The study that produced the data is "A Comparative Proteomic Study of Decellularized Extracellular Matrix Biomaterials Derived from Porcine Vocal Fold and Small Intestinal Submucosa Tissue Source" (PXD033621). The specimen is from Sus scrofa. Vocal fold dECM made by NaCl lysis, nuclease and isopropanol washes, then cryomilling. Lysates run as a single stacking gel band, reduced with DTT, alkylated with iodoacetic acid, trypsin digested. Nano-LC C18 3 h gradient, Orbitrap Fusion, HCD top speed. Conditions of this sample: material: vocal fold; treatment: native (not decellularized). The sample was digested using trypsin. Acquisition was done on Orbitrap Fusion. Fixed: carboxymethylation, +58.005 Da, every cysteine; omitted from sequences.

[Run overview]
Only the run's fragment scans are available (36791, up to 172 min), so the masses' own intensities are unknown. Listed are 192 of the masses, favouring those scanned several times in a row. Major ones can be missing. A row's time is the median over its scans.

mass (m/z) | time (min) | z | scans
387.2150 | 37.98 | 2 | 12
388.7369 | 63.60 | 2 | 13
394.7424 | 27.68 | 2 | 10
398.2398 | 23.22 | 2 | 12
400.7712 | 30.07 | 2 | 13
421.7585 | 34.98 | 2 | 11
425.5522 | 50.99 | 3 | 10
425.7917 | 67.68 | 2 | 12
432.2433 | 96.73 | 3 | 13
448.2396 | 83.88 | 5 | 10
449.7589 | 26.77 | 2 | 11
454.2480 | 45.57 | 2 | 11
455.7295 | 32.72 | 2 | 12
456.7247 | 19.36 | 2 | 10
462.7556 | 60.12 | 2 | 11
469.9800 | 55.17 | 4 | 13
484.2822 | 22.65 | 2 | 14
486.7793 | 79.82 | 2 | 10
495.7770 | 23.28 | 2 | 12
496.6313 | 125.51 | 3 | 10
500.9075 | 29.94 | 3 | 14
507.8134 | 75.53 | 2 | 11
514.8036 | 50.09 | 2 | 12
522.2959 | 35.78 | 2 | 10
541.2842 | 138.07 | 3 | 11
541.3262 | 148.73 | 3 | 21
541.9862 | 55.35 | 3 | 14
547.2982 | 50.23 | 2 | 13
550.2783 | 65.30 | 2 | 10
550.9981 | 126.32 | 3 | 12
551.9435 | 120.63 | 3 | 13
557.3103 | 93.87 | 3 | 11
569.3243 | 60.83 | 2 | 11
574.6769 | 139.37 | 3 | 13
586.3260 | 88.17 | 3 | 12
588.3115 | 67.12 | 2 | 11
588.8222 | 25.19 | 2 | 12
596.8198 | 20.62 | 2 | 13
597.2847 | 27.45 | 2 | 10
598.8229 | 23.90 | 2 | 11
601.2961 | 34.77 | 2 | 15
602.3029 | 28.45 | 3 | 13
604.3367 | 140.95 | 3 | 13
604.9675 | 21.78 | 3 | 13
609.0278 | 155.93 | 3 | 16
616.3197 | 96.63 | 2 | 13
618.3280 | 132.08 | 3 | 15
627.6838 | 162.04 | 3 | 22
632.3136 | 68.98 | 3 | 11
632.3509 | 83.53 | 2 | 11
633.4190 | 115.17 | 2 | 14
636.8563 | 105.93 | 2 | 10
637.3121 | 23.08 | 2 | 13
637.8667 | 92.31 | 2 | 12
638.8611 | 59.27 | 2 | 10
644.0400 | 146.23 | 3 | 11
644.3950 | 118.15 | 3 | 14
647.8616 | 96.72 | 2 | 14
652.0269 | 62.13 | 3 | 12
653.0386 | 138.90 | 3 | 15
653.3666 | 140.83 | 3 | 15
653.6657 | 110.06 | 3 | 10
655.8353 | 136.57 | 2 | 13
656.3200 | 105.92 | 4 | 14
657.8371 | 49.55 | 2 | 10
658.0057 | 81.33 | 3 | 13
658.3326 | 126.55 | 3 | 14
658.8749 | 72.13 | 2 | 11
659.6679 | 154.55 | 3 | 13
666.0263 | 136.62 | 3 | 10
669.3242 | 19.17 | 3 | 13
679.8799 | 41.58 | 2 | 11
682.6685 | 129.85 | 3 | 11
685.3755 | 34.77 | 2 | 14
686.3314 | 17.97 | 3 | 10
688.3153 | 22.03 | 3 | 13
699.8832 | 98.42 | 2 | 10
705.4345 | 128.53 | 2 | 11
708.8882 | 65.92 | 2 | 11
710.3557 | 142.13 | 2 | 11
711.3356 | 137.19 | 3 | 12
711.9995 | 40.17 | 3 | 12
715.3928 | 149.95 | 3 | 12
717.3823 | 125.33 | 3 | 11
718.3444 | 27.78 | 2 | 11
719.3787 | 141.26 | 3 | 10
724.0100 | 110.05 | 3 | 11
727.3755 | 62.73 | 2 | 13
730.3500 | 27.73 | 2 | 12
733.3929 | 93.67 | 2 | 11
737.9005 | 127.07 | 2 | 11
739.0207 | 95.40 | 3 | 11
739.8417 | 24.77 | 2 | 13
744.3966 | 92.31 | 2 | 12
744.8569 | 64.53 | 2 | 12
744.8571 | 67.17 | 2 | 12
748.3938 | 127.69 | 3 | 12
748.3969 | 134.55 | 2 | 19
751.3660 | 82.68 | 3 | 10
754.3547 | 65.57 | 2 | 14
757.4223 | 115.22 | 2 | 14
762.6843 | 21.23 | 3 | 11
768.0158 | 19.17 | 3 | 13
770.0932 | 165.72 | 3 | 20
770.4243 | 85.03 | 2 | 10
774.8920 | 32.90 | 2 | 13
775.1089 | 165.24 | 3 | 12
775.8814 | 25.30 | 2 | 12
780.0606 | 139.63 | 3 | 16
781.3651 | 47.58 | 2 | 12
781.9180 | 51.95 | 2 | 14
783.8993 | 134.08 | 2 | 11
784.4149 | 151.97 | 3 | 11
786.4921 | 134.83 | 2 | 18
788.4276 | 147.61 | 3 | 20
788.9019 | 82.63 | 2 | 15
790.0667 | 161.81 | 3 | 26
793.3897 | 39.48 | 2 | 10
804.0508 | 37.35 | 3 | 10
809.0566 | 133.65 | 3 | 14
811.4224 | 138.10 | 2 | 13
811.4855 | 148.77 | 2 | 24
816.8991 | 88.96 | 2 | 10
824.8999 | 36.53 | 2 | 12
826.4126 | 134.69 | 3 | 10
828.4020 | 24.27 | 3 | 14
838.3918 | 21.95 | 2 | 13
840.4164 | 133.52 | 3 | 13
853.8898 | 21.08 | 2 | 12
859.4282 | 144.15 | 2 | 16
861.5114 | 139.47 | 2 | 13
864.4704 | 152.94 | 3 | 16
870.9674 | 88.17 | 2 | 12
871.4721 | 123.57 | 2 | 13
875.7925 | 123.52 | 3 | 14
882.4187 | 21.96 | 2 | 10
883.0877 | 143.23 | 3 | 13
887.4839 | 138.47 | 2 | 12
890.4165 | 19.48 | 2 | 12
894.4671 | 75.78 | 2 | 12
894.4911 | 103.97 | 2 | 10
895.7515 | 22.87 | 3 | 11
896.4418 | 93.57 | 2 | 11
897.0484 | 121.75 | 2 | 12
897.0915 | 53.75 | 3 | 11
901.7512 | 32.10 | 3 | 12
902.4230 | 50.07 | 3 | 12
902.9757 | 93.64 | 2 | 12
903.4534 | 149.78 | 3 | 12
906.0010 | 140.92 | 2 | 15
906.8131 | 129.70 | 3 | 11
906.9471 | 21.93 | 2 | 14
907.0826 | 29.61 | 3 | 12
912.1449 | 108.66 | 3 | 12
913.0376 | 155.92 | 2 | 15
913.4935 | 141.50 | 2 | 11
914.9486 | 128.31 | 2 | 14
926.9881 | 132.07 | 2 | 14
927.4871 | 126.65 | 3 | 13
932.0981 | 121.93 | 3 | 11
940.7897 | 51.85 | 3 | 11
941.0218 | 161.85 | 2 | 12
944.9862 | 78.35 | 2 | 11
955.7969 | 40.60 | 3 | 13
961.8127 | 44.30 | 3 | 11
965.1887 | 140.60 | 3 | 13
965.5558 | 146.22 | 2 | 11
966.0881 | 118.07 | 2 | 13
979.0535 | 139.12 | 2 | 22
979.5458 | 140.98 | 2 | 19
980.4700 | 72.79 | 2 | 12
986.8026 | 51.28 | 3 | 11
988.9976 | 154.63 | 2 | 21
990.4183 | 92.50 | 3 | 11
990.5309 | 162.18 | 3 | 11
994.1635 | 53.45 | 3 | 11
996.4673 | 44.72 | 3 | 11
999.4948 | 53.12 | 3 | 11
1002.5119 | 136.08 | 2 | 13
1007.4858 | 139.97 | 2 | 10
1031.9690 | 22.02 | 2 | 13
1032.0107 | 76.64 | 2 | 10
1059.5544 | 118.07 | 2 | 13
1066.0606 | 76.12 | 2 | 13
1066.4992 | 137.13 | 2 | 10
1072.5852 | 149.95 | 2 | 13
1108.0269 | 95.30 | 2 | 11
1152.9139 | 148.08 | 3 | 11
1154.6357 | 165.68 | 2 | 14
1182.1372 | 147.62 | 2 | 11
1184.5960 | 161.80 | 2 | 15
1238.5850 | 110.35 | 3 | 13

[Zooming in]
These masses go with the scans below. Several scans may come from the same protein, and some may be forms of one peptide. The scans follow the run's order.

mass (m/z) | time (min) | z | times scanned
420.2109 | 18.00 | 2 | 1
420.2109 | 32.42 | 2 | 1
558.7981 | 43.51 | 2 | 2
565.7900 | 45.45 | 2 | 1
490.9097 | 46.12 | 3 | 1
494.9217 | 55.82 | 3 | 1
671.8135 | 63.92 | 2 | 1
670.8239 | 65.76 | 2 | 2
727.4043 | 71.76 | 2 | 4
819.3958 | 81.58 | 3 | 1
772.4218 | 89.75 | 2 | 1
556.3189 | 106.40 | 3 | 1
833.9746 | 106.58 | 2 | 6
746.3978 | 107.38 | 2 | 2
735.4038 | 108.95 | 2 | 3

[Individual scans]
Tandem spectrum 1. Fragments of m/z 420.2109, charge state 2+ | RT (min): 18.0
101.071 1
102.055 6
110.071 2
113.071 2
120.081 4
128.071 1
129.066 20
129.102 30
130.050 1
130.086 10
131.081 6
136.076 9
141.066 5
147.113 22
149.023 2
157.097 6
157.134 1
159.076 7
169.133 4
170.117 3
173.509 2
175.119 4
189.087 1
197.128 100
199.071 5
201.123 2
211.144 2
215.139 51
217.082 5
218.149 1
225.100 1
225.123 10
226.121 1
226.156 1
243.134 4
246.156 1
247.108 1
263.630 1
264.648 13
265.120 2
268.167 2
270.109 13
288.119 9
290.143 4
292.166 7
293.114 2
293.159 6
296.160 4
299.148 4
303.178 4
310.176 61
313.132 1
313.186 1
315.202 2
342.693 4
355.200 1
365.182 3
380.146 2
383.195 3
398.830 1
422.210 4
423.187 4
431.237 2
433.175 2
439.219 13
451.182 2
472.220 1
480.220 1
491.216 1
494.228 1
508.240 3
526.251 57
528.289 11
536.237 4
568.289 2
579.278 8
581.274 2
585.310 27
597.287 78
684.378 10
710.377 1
Interpretation: EIASEYK
Chance of being right: 99%
Source protein: Nebulin isoform 3 (A0A481BBQ7)
Ion assignments:
  102.055 a1+
  129.102 y1-H2O+
  130.086 y1-NH3+
  131.081 int. AS-CO
  136.076 imm Y
  141.066 int. AS-H2O
  147.113 y1+
  159.076 int. AS
  189.087 int. SE-CO
  199.071 int. SE-H2O
  215.139 a2+
  217.082 int. SE
  225.123 b2-H2O+
  243.134 b2+
  263.630 y4++
  265.120 int. EY-CO
  270.109 int. ASE-H2O
  288.119 int. ASE
  290.143 y5-H2O++
  292.166 y2-H2O+
  293.114 int. EY
  296.160 b3-H2O+
  299.148 y5++
  310.176 y2+
  380.146 int. SEY
  383.195 b4-H2O+
  439.219 y3+
  451.182 int. ASEY
  508.240 y4-H2O+
  526.251 y4+
  579.278 y5-H2O+
  597.287 y5+
  710.377 y6+
Probably co-isolated: GVVGPQGAR [z=2] - b2+ 157.097, y1+ 175.119, y2+ 246.156, y3+ 303.178, b4+ 313.186, y4+ 431.237, y5+ 528.289, y6+ 585.310, y7+ 684.378

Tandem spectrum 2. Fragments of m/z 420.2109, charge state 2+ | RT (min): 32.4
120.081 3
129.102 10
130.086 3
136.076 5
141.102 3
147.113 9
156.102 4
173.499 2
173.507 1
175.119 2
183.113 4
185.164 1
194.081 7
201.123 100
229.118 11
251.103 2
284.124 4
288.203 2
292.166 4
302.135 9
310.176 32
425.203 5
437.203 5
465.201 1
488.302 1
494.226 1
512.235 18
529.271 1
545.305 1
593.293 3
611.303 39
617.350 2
Interpretation: DIVSDYK
Chance of being right: 99%
Source protein: a variant or close relative of Nebulin isoform 3 (A0A481BBQ7)
Ion assignments:
  129.102 y1-H2O+
  130.086 y1-NH3+
  136.076 imm Y
  147.113 y1+
  201.123 a2+
  229.118 b2+
  284.124 int. VSD-H2O
  292.166 y2-H2O+
  302.135 int. VSD
  310.176 y2+
  425.203 y3+
  465.201 int. VSDY
  494.226 y4-H2O+
  512.235 y4+
  593.293 y5-H2O+
  611.303 y5+

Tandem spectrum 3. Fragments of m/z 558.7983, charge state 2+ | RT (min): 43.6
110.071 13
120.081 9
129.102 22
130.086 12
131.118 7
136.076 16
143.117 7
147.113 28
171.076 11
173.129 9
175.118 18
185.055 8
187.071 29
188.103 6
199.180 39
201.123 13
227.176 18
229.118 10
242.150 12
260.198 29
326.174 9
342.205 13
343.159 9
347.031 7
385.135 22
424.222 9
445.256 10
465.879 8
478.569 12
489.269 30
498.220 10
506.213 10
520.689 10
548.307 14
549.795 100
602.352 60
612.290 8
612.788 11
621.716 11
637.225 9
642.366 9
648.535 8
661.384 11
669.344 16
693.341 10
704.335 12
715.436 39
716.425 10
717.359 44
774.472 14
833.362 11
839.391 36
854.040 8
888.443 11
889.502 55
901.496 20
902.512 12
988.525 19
Interpretation: QSGEILNDIK
Chance of being right: 99%
Source protein: Nebulin isoform 3 (A0A481BBQ7)
Ion assignments:
  129.102 y1-H2O+
  130.086 y1-NH3+
  147.113 y1+
  188.103 a2+
  260.198 y2+
  343.159 int. LND
  385.135 b4-NH3+
  489.269 y4+
  498.220 b5-NH3+
  549.795 p-H2O++
  602.352 y5+
  715.436 y6+
  839.391 b8-H2O+
  901.496 y8+
  988.525 y9+

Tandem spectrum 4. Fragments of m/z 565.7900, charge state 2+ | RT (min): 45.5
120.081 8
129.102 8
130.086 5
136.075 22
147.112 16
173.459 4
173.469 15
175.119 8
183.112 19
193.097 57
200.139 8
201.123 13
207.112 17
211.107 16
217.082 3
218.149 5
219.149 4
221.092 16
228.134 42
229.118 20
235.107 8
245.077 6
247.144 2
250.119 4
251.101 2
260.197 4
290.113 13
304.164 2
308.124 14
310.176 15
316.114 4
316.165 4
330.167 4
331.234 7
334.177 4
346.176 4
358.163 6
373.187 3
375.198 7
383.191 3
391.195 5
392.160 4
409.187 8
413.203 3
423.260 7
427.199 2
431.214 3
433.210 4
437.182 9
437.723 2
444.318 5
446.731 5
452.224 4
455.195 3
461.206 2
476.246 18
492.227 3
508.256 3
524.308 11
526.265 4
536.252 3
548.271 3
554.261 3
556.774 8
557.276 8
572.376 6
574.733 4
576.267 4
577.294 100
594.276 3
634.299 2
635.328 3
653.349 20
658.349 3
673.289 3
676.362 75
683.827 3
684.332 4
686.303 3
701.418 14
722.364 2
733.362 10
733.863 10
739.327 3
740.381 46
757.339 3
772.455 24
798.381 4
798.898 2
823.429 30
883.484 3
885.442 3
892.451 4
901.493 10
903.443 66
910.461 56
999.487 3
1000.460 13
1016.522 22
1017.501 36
Interpretation: LNYSETLYK
Chance of being right: 50%
Alternative assignments: INYSETLYK - 50%
Source protein: a variant or close relative of Nebulin isoform 3 (A0A481BBQ7)
Ion assignments, assuming the first:
  129.102 y1-H2O+
  130.086 y1-NH3+
  136.075 imm Y
  147.112 y1+
  200.139 a2+
  211.107 b2-NH3+
  228.134 b2+
  310.176 y2+
  373.187 b3-H2O+
  391.195 b3+
  423.260 y3+
  431.214 int. SETL
  452.224 y7++
  461.206 b4-NH3+
  524.308 y4+
  557.276 p-NH3++
  653.349 y5+
  722.364 y6-H2O+
  740.381 y6+
  885.442 y7-H2O+
  903.443 y7+
  999.487 y8-H2O+
  1000.460 y8-NH3+
Probably co-isolated: GYSFVTTAER [z=2] - y1+ 175.119, b2+ 221.092, y2+ 304.164, b3+ 308.124, y3+ 375.198, b4+ 455.195, y4+ 476.246, b5+ 554.261, y5+ 577.294, y6+ 676.362, y7+ 823.429, y8+ 910.461

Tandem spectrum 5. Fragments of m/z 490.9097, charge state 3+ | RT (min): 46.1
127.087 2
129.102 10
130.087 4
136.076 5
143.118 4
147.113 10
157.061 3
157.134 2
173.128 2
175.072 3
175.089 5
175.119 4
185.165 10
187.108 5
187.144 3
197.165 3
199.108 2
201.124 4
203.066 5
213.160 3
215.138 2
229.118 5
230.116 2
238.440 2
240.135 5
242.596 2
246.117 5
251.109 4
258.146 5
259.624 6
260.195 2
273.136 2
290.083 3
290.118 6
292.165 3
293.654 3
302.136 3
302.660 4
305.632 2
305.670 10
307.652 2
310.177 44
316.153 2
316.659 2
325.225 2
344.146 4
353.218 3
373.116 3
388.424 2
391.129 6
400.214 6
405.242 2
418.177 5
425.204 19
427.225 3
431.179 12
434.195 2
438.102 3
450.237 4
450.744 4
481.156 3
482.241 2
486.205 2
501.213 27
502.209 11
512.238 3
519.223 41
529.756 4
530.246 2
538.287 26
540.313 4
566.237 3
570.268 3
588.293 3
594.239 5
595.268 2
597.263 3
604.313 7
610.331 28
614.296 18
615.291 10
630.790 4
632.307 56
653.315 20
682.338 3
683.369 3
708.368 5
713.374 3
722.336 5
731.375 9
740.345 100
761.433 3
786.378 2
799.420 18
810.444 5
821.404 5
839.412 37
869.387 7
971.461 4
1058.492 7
Interpretation: KCQTLVSDIDYK
Chance of being right: 99%
Source protein: a variant or close relative of Nebulin isoform 3 (A0A481BBQ7)
Ion assignments:
  129.102 y1-H2O+
  130.087 y1-NH3+
  136.076 imm Y
  147.113 y1+
  175.072 int. SD-CO
  185.165 int. LV-CO
  187.108 int. VS
  187.144 int. TL-CO
  201.124 int. DI-CO
  203.066 int. SD
  213.160 int. LV
  215.138 int. TL
  229.118 int. DI
  230.116 int. QT
  251.109 b4-H2O++
  290.083 int. CQ
  290.118 b2+
  292.165 y2-H2O+
  302.136 int. VSD
  307.652 b5-H2O++
  310.177 y2+
  316.153 int. SDI
  316.659 b5++
  344.146 int. DID
  373.116 int. CQT-H2O
  391.129 int. CQT
  418.177 b3+
  425.204 y3+
  431.179 int. SDID
  501.213 b4-H2O+
  519.223 b4+
  538.287 y4+
  604.313 a5+
  614.296 b5-H2O+
  632.307 b5+
  653.315 y5+
  722.336 y6-H2O+
  731.375 b6+
  740.345 y6+
  821.404 y7-H2O+
  839.412 y7+

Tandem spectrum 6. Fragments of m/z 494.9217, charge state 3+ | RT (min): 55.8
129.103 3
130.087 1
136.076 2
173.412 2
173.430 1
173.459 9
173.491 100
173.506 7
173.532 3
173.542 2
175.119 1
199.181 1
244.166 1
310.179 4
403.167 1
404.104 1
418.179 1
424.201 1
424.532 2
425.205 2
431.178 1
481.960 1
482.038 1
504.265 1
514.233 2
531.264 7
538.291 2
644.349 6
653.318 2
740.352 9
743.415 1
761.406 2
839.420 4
Interpretation: KCQILVSDIDYK
Chance of being right: 99%
Source protein: Nebulin isoform 3 (A0A481BBQ7)
Ion assignments:
  129.103 y1-H2O+
  130.087 y1-NH3+
  136.076 imm Y
  310.179 y2+
  403.167 int. CQI
  418.179 b3+
  425.205 y3+
  431.178 int. SDID
  514.233 b4-NH3+
  531.264 b4+
  538.291 y4+
  644.349 b5+
  653.318 y5+
  740.352 y6+
  743.415 b6+
  839.420 y7+

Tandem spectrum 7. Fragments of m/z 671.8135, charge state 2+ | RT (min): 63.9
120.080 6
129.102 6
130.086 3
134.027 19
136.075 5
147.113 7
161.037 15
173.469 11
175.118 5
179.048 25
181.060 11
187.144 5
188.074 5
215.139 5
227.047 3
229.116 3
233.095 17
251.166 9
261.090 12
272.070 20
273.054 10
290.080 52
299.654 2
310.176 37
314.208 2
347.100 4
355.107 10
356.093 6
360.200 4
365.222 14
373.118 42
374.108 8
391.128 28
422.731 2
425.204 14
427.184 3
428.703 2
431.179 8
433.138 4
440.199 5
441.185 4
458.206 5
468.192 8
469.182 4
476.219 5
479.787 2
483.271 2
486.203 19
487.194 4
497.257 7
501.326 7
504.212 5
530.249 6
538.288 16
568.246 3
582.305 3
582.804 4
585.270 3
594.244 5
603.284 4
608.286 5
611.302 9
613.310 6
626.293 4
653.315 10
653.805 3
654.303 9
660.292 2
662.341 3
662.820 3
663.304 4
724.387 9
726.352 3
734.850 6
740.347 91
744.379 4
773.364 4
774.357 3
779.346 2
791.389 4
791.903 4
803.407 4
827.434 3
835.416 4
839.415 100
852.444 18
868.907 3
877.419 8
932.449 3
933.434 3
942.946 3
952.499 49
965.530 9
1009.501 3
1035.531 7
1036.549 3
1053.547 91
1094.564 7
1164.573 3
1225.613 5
Relative to scan 5, this peptide measures about 128.09 Da lighter. Recurring here: that scan's y1+, y2+, y3+, y4+, y5+, y6+ and y7+. Moved by the same mass: scan 5's b3+ to 290.080 (b2+ here), b4+ to 391.128 (b3+ here), b5+ to 504.212 (b4+ here), b6+ to 603.284 (b5+ here).
Interpretation: CQTLVSDIDYK
Chance of being right: 99%
Source protein: a variant or close relative of Nebulin isoform 3 (A0A481BBQ7)
Ion assignments:
  129.102 y1-H2O+
  130.086 y1-NH3+
  134.027 a1+
  136.075 imm Y
  147.113 y1+
  187.144 int. TL-CO
  215.139 int. TL
  272.070 b2-H2O+
  273.054 b2-NH3+
  290.080 b2+
  310.176 y2+
  314.208 int. TLV
  373.118 b3-H2O+
  391.128 b3+
  425.204 y3+
  431.179 int. SDID
  476.219 a4+
  486.203 b4-H2O+
  504.212 b4+
  538.288 y4+
  582.305 y10-H2O++
  582.804 y10-H2O++ iso1
  585.270 b5-H2O+
  603.284 b5+
  653.315 y5+
  663.304 p-NH3++
  740.347 y6+
  839.415 y7+
  952.499 y8+
  1035.531 y9-H2O+
  1053.547 y9+
  1164.573 y10-NH3+
Probably co-isolated: MEGDLNEMEIQLNHANR [z=3] - y1+ 175.118, b2+ 261.090, y3+ 360.200, b4+ 433.138, y4+ 497.257, y5+ 611.302, y6+ 724.387, y7+ 852.444, y8+ 965.530, y9+ 1094.564, y10+ 1225.613

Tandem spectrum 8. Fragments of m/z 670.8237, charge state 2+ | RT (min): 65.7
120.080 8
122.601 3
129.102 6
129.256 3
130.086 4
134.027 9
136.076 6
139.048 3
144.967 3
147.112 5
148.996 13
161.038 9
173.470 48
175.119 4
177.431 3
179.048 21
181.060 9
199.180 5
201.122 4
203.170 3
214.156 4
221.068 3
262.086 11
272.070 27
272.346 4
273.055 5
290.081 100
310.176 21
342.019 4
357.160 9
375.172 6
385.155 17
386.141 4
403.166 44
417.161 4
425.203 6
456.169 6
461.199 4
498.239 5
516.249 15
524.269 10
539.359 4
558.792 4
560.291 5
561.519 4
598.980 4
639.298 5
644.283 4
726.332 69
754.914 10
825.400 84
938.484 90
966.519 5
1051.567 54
Interpretation: CQILVSDVDYK
Chance of being right: 99%
Source protein: Nebulin isoform 3 (A0A481BBQ7)
Ion assignments:
  129.102 y1-H2O+
  130.086 y1-NH3+
  134.027 a1+
  136.076 imm Y
  147.112 y1+
  262.086 a2+
  272.070 b2-H2O+
  273.055 b2-NH3+
  290.081 b2+
  310.176 y2+
  375.172 a3+
  385.155 b3-H2O+
  386.141 b3-NH3+
  403.166 b3+
  417.161 int. SDVD
  425.203 y3+
  498.239 b4-H2O+
  516.249 b4+
  524.269 y4+
  639.298 y5+
  726.332 y6+
  825.400 y7+
  938.484 y8+
  1051.567 y9+

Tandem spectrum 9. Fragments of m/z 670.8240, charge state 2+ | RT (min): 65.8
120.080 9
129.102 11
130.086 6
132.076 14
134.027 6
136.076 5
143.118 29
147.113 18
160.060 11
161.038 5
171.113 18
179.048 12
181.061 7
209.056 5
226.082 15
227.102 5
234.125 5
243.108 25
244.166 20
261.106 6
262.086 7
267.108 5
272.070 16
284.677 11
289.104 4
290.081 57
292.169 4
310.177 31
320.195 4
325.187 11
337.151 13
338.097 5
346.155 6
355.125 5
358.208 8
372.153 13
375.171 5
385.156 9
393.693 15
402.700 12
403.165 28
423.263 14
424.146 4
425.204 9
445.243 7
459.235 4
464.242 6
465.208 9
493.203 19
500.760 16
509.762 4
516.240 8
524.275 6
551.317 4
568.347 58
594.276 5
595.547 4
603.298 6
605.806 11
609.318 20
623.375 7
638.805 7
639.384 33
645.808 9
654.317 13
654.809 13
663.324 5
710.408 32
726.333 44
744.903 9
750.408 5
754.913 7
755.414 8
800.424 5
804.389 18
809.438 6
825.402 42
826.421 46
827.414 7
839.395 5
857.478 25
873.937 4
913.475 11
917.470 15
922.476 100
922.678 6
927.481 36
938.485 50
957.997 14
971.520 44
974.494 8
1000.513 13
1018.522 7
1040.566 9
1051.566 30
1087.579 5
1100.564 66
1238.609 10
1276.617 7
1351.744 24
The same precursor as scan 8 and at about the same time. Recurring here: that scan's y1+, y2+, y3+, y4+, y6+, y7+, y8+ and y9+.
Interpretation: CQILVSDVDYK
Chance of being right: 99%
Source protein: Nebulin isoform 3 (A0A481BBQ7)
Ion assignments:
  129.102 y1-H2O+
  130.086 y1-NH3+
  134.027 a1+
  136.076 imm Y
  147.113 y1+
  262.086 a2+
  272.070 b2-H2O+
  290.081 b2+
  310.177 y2+
  375.171 a3+
  385.156 b3-H2O+
  403.165 b3+
  425.204 y3+
  524.275 y4+
  726.333 y6+
  825.402 y7+
  938.485 y8+
  1051.566 y9+

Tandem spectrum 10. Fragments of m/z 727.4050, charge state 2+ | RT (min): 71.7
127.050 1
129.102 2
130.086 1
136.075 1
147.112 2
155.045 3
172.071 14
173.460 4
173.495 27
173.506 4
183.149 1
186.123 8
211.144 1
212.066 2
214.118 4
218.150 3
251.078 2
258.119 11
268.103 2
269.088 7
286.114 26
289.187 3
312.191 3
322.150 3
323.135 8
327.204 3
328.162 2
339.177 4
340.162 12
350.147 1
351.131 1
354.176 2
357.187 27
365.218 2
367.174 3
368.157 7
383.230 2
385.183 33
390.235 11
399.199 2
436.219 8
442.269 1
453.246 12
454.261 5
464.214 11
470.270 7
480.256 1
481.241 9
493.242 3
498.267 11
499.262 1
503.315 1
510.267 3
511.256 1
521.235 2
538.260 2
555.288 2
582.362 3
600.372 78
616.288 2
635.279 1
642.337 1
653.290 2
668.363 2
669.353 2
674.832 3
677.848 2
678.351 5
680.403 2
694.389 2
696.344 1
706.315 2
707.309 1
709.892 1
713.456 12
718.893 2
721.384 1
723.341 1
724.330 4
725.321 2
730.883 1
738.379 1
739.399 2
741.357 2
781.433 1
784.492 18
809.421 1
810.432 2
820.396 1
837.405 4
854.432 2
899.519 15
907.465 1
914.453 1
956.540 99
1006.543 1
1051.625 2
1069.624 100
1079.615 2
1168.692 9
Interpretation: GNNVLGDAIPITAAK
Chance of being right: 99%
Source protein: Nebulin isoform 3 (A0A481BBQ7)
Ion assignments:
  129.102 y1-H2O+
  130.086 y1-NH3+
  147.112 y1+
  155.045 b2-NH3+
  172.071 b2+
  183.149 int. IP-CO
  186.123 int. NV-CO
  211.144 int. IP
  214.118 int. NV
  218.150 y2+
  258.119 a3+
  268.103 b3-H2O+
  269.088 b3-NH3+
  286.114 b3+
  289.187 y3+
  312.191 int. PIT
  327.204 int. NVL
  328.162 int. NNV
  357.187 a4+
  367.174 b4-H2O+
  368.157 b4-NH3+
  383.230 int. PITA
  385.183 b4+
  390.235 y4+
  470.270 a5+
  480.256 b5-H2O+
  481.241 b5-NH3+
  498.267 b5+
  503.315 y5+
  538.260 b6-NH3+
  555.288 b6+
  582.362 y6-H2O+
  600.372 y6+
  653.290 b7-NH3+
  713.456 y7+
  718.893 p-NH3++
  723.341 b8-H2O+
  724.330 b8-NH3+
  741.357 b8+
  784.492 y8+
  837.405 b9-NH3+
  854.432 b9+
  899.519 y9+
  956.540 y10+
  1069.624 y11+
  1168.692 y12+

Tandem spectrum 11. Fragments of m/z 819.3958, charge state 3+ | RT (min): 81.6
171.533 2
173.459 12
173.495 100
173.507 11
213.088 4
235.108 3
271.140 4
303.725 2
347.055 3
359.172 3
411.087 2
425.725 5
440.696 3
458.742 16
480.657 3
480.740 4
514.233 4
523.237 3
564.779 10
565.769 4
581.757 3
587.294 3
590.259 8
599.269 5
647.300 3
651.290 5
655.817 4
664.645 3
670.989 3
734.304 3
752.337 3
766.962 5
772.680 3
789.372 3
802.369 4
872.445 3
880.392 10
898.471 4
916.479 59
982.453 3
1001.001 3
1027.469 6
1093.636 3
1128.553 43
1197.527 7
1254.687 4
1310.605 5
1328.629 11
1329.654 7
Interpretation: GHAEQQTQFTSLPDPPDIEFAK
Chance of being right: 90%
Source protein: Nebulin isoform 3 (A0A481BBQ7)
Ion assignments:
  213.088 int. PD
  440.696 b8++
  458.742 y8++
  514.233 b9++
  564.779 y10++
  599.269 b11-H2O++
  651.290 b6+
  655.817 b12-H2O++
  752.337 b7+
  880.392 b8+
  898.471 y8-H2O+
  916.479 y8+
  1027.469 b9+
  1128.553 y10+
  1197.527 b11-H2O+
  1310.605 b12-H2O+
  1328.629 b12+

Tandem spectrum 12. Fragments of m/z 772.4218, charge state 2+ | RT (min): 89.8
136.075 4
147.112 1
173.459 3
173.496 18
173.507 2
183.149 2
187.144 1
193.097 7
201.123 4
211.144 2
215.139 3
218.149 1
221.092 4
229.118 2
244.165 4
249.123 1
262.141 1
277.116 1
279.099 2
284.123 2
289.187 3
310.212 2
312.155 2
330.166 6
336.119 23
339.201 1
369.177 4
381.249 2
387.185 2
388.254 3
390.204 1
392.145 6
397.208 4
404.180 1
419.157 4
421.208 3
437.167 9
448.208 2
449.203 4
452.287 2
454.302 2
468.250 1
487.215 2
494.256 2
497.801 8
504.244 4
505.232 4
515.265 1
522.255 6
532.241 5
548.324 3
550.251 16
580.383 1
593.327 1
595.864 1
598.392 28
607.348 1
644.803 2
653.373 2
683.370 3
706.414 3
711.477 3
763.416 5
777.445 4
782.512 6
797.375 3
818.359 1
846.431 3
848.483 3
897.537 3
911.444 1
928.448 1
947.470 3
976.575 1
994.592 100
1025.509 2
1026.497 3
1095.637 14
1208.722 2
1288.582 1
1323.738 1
Interpretation: GYDLTPDAIPIVAAK
Chance of being right: 99%
Source protein: Nebulin isoform 3 (A0A481BBQ7)
Ion assignments:
  136.075 imm Y
  147.112 y1+
  183.149 int. IP-CO
  187.144 int. LT-CO
  193.097 a2+
  201.123 y2-NH3+
  211.144 int. IP
  215.139 int. LT
  218.149 y2+
  221.092 b2+
  229.118 int. DL
  279.099 int. YD
  284.123 int. PDA
  289.187 y3+
  310.212 int. PIV
  312.155 int. DLT-H2O
  330.166 int. DLT
  336.119 b3+
  381.249 int. PIVA
  388.254 y4+
  397.208 int. PDAI
  421.208 a4+
  449.203 b4+
  452.287 int. PIVAA
  497.801 y10++
  522.255 a5+
  532.241 b5-H2O+
  548.324 y11++
  550.251 b5+
  595.864 y12-H2O++
  598.392 y6+
  607.348 int. PDAIPI
  653.373 y13-H2O++
  711.477 y7+
  763.416 p-H2O++
  782.512 y8+
  897.537 y9+
  928.448 b9-H2O+
  976.575 y10-H2O+
  994.592 y10+
  1095.637 y11+
  1208.722 y12+
  1323.738 y13+

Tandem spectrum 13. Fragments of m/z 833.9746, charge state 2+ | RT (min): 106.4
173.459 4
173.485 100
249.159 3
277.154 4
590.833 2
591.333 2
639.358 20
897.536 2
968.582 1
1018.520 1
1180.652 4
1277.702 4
Interpretation: YLLPPDAPELVQAIK
Chance of being right: 90%
Source protein: Nebulin isoform 3 (A0A481BBQ7)
Ion assignments:
  249.159 a2+
  277.154 b2+
  590.833 y11++
  591.333 y11++ iso1
  639.358 y12++
  897.536 y8+
  968.582 y9+
  1180.652 y11+
  1277.702 y12+

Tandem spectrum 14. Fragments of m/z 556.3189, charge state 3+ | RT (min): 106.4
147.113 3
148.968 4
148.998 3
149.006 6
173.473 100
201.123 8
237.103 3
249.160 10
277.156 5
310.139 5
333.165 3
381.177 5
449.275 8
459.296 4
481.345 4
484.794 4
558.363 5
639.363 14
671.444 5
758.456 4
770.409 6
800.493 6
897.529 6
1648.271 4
The same neutral mass as scan 13, at another charge and at about the same time. The peaks in common include scan 13's b2+, y8+ and y12++.
Interpretation: YLLPPDAPELVQAIK
Chance of being right: 99%
Source protein: Nebulin isoform 3 (A0A481BBQ7)
Ion assignments:
  147.113 y1+
  249.160 a2+
  277.156 b2+
  310.139 int. PPD
  381.177 int. PPDA
  449.275 y8++
  459.296 y4+
  484.794 y9++
  558.363 y5+
  639.363 y12++
  671.444 y6+
  770.409 b7+
  800.493 y7+
  897.529 y8+

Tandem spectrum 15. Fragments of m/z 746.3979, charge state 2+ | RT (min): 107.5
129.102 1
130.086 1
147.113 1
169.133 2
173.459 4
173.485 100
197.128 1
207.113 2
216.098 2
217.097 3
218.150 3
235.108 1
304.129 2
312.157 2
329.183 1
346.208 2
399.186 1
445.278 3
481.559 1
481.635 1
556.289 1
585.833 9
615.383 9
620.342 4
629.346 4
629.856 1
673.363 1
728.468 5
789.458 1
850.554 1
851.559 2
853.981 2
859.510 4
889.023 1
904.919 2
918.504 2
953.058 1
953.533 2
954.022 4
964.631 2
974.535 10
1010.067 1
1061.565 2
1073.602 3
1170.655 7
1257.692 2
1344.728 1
Interpretation: FSSPVDMLGLVQAK
Chance of being right: 99%
Source protein: Nebulin isoform 3 (A0A481BBQ7)
Ion assignments:
  129.102 y1-H2O+
  130.086 y1-NH3+
  147.113 y1+
  207.113 a2+
  217.097 b2-H2O+
  218.150 y2+
  235.108 b2+
  304.129 b3-H2O+
  312.157 int. PVD
  329.183 y3-NH3+
  346.208 y3+
  399.186 int. SPVD
  445.278 y4+
  585.833 y11++
  615.383 y6+
  620.342 y12-H2O++
  629.346 y12++
  728.468 y7+
  859.510 y8+
  974.535 y9+
  1073.602 y10+
  1170.655 y11+
  1257.692 y12+
  1344.728 y13+

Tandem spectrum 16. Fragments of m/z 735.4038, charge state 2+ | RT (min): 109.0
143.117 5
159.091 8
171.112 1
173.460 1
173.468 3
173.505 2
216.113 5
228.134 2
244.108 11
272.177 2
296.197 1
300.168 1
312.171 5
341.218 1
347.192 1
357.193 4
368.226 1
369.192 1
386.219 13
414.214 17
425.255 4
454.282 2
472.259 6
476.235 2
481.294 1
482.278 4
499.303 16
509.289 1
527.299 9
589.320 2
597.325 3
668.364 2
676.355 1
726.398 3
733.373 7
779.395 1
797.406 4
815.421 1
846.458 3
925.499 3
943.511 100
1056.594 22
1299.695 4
Interpretation: GIGWLPLGSLEAEK
Chance of being right: 99%
Source protein: Nebulin isoform 3 (A0A481BBQ7)
Ion assignments:
  143.117 a2+
  159.091 imm W
  171.112 b2+
  216.113 int. GW-CO
  228.134 b3+
  244.108 int. GW
  272.177 int. WL-CO
  300.168 int. WL
  347.192 y3+
  357.193 int. IGW
  386.219 a4+
  414.214 b4+
  472.259 y9++
  476.235 y4+
  499.303 a5+
  509.289 b5-H2O+
  527.299 b5+
  589.320 y5+
  597.325 int. PLGSLE
  676.355 y6+
  726.398 p-H2O++
  733.373 y7+
  846.458 y8+
  925.499 y9-H2O+
  943.511 y9+
  1056.594 y10+
  1299.695 y12+

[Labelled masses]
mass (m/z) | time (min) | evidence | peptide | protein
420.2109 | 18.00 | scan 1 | EIASEYK | Nebulin isoform 3 (A0A481BBQ7)
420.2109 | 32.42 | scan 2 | DIVSDYK | a variant or close relative of Nebulin isoform 3 (A0A481BBQ7)
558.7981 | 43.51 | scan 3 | QSGEILNDIK | Nebulin isoform 3 (A0A481BBQ7)
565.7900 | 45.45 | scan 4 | LNYSETLYK (I or L uncertain) | a variant or close relative of Nebulin isoform 3 (A0A481BBQ7)
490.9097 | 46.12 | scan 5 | KCQTLVSDIDYK | a variant or close relative of Nebulin isoform 3 (A0A481BBQ7)
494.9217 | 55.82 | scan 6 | KCQILVSDIDYK | Nebulin isoform 3 (A0A481BBQ7)
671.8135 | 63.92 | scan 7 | CQTLVSDIDYK | a variant or close relative of Nebulin isoform 3 (A0A481BBQ7)
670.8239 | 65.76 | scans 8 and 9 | CQILVSDVDYK | Nebulin isoform 3 (A0A481BBQ7)
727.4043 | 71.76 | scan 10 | GNNVLGDAIPITAAK | Nebulin isoform 3 (A0A481BBQ7)
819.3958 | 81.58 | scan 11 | GHAEQQTQFTSLPDPPDIEFAK | Nebulin isoform 3 (A0A481BBQ7)
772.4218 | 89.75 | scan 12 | GYDLTPDAIPIVAAK | Nebulin isoform 3 (A0A481BBQ7)
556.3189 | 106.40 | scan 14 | YLLPPDAPELVQAIK | Nebulin isoform 3 (A0A481BBQ7)
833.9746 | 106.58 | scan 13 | YLLPPDAPELVQAIK | Nebulin isoform 3 (A0A481BBQ7)
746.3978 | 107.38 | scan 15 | FSSPVDMLGLVQAK | Nebulin isoform 3 (A0A481BBQ7)
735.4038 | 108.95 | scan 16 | GIGWLPLGSLEAEK | Nebulin isoform 3 (A0A481BBQ7)

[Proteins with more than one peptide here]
- Scans 1, 2, 3, 4, 5, 6, 7, 8, 9, 10, 11, 12, 13, 14, 15 and 16: 14 peptides of Nebulin isoform 3 (A0A481BBQ7) or of its close relatives.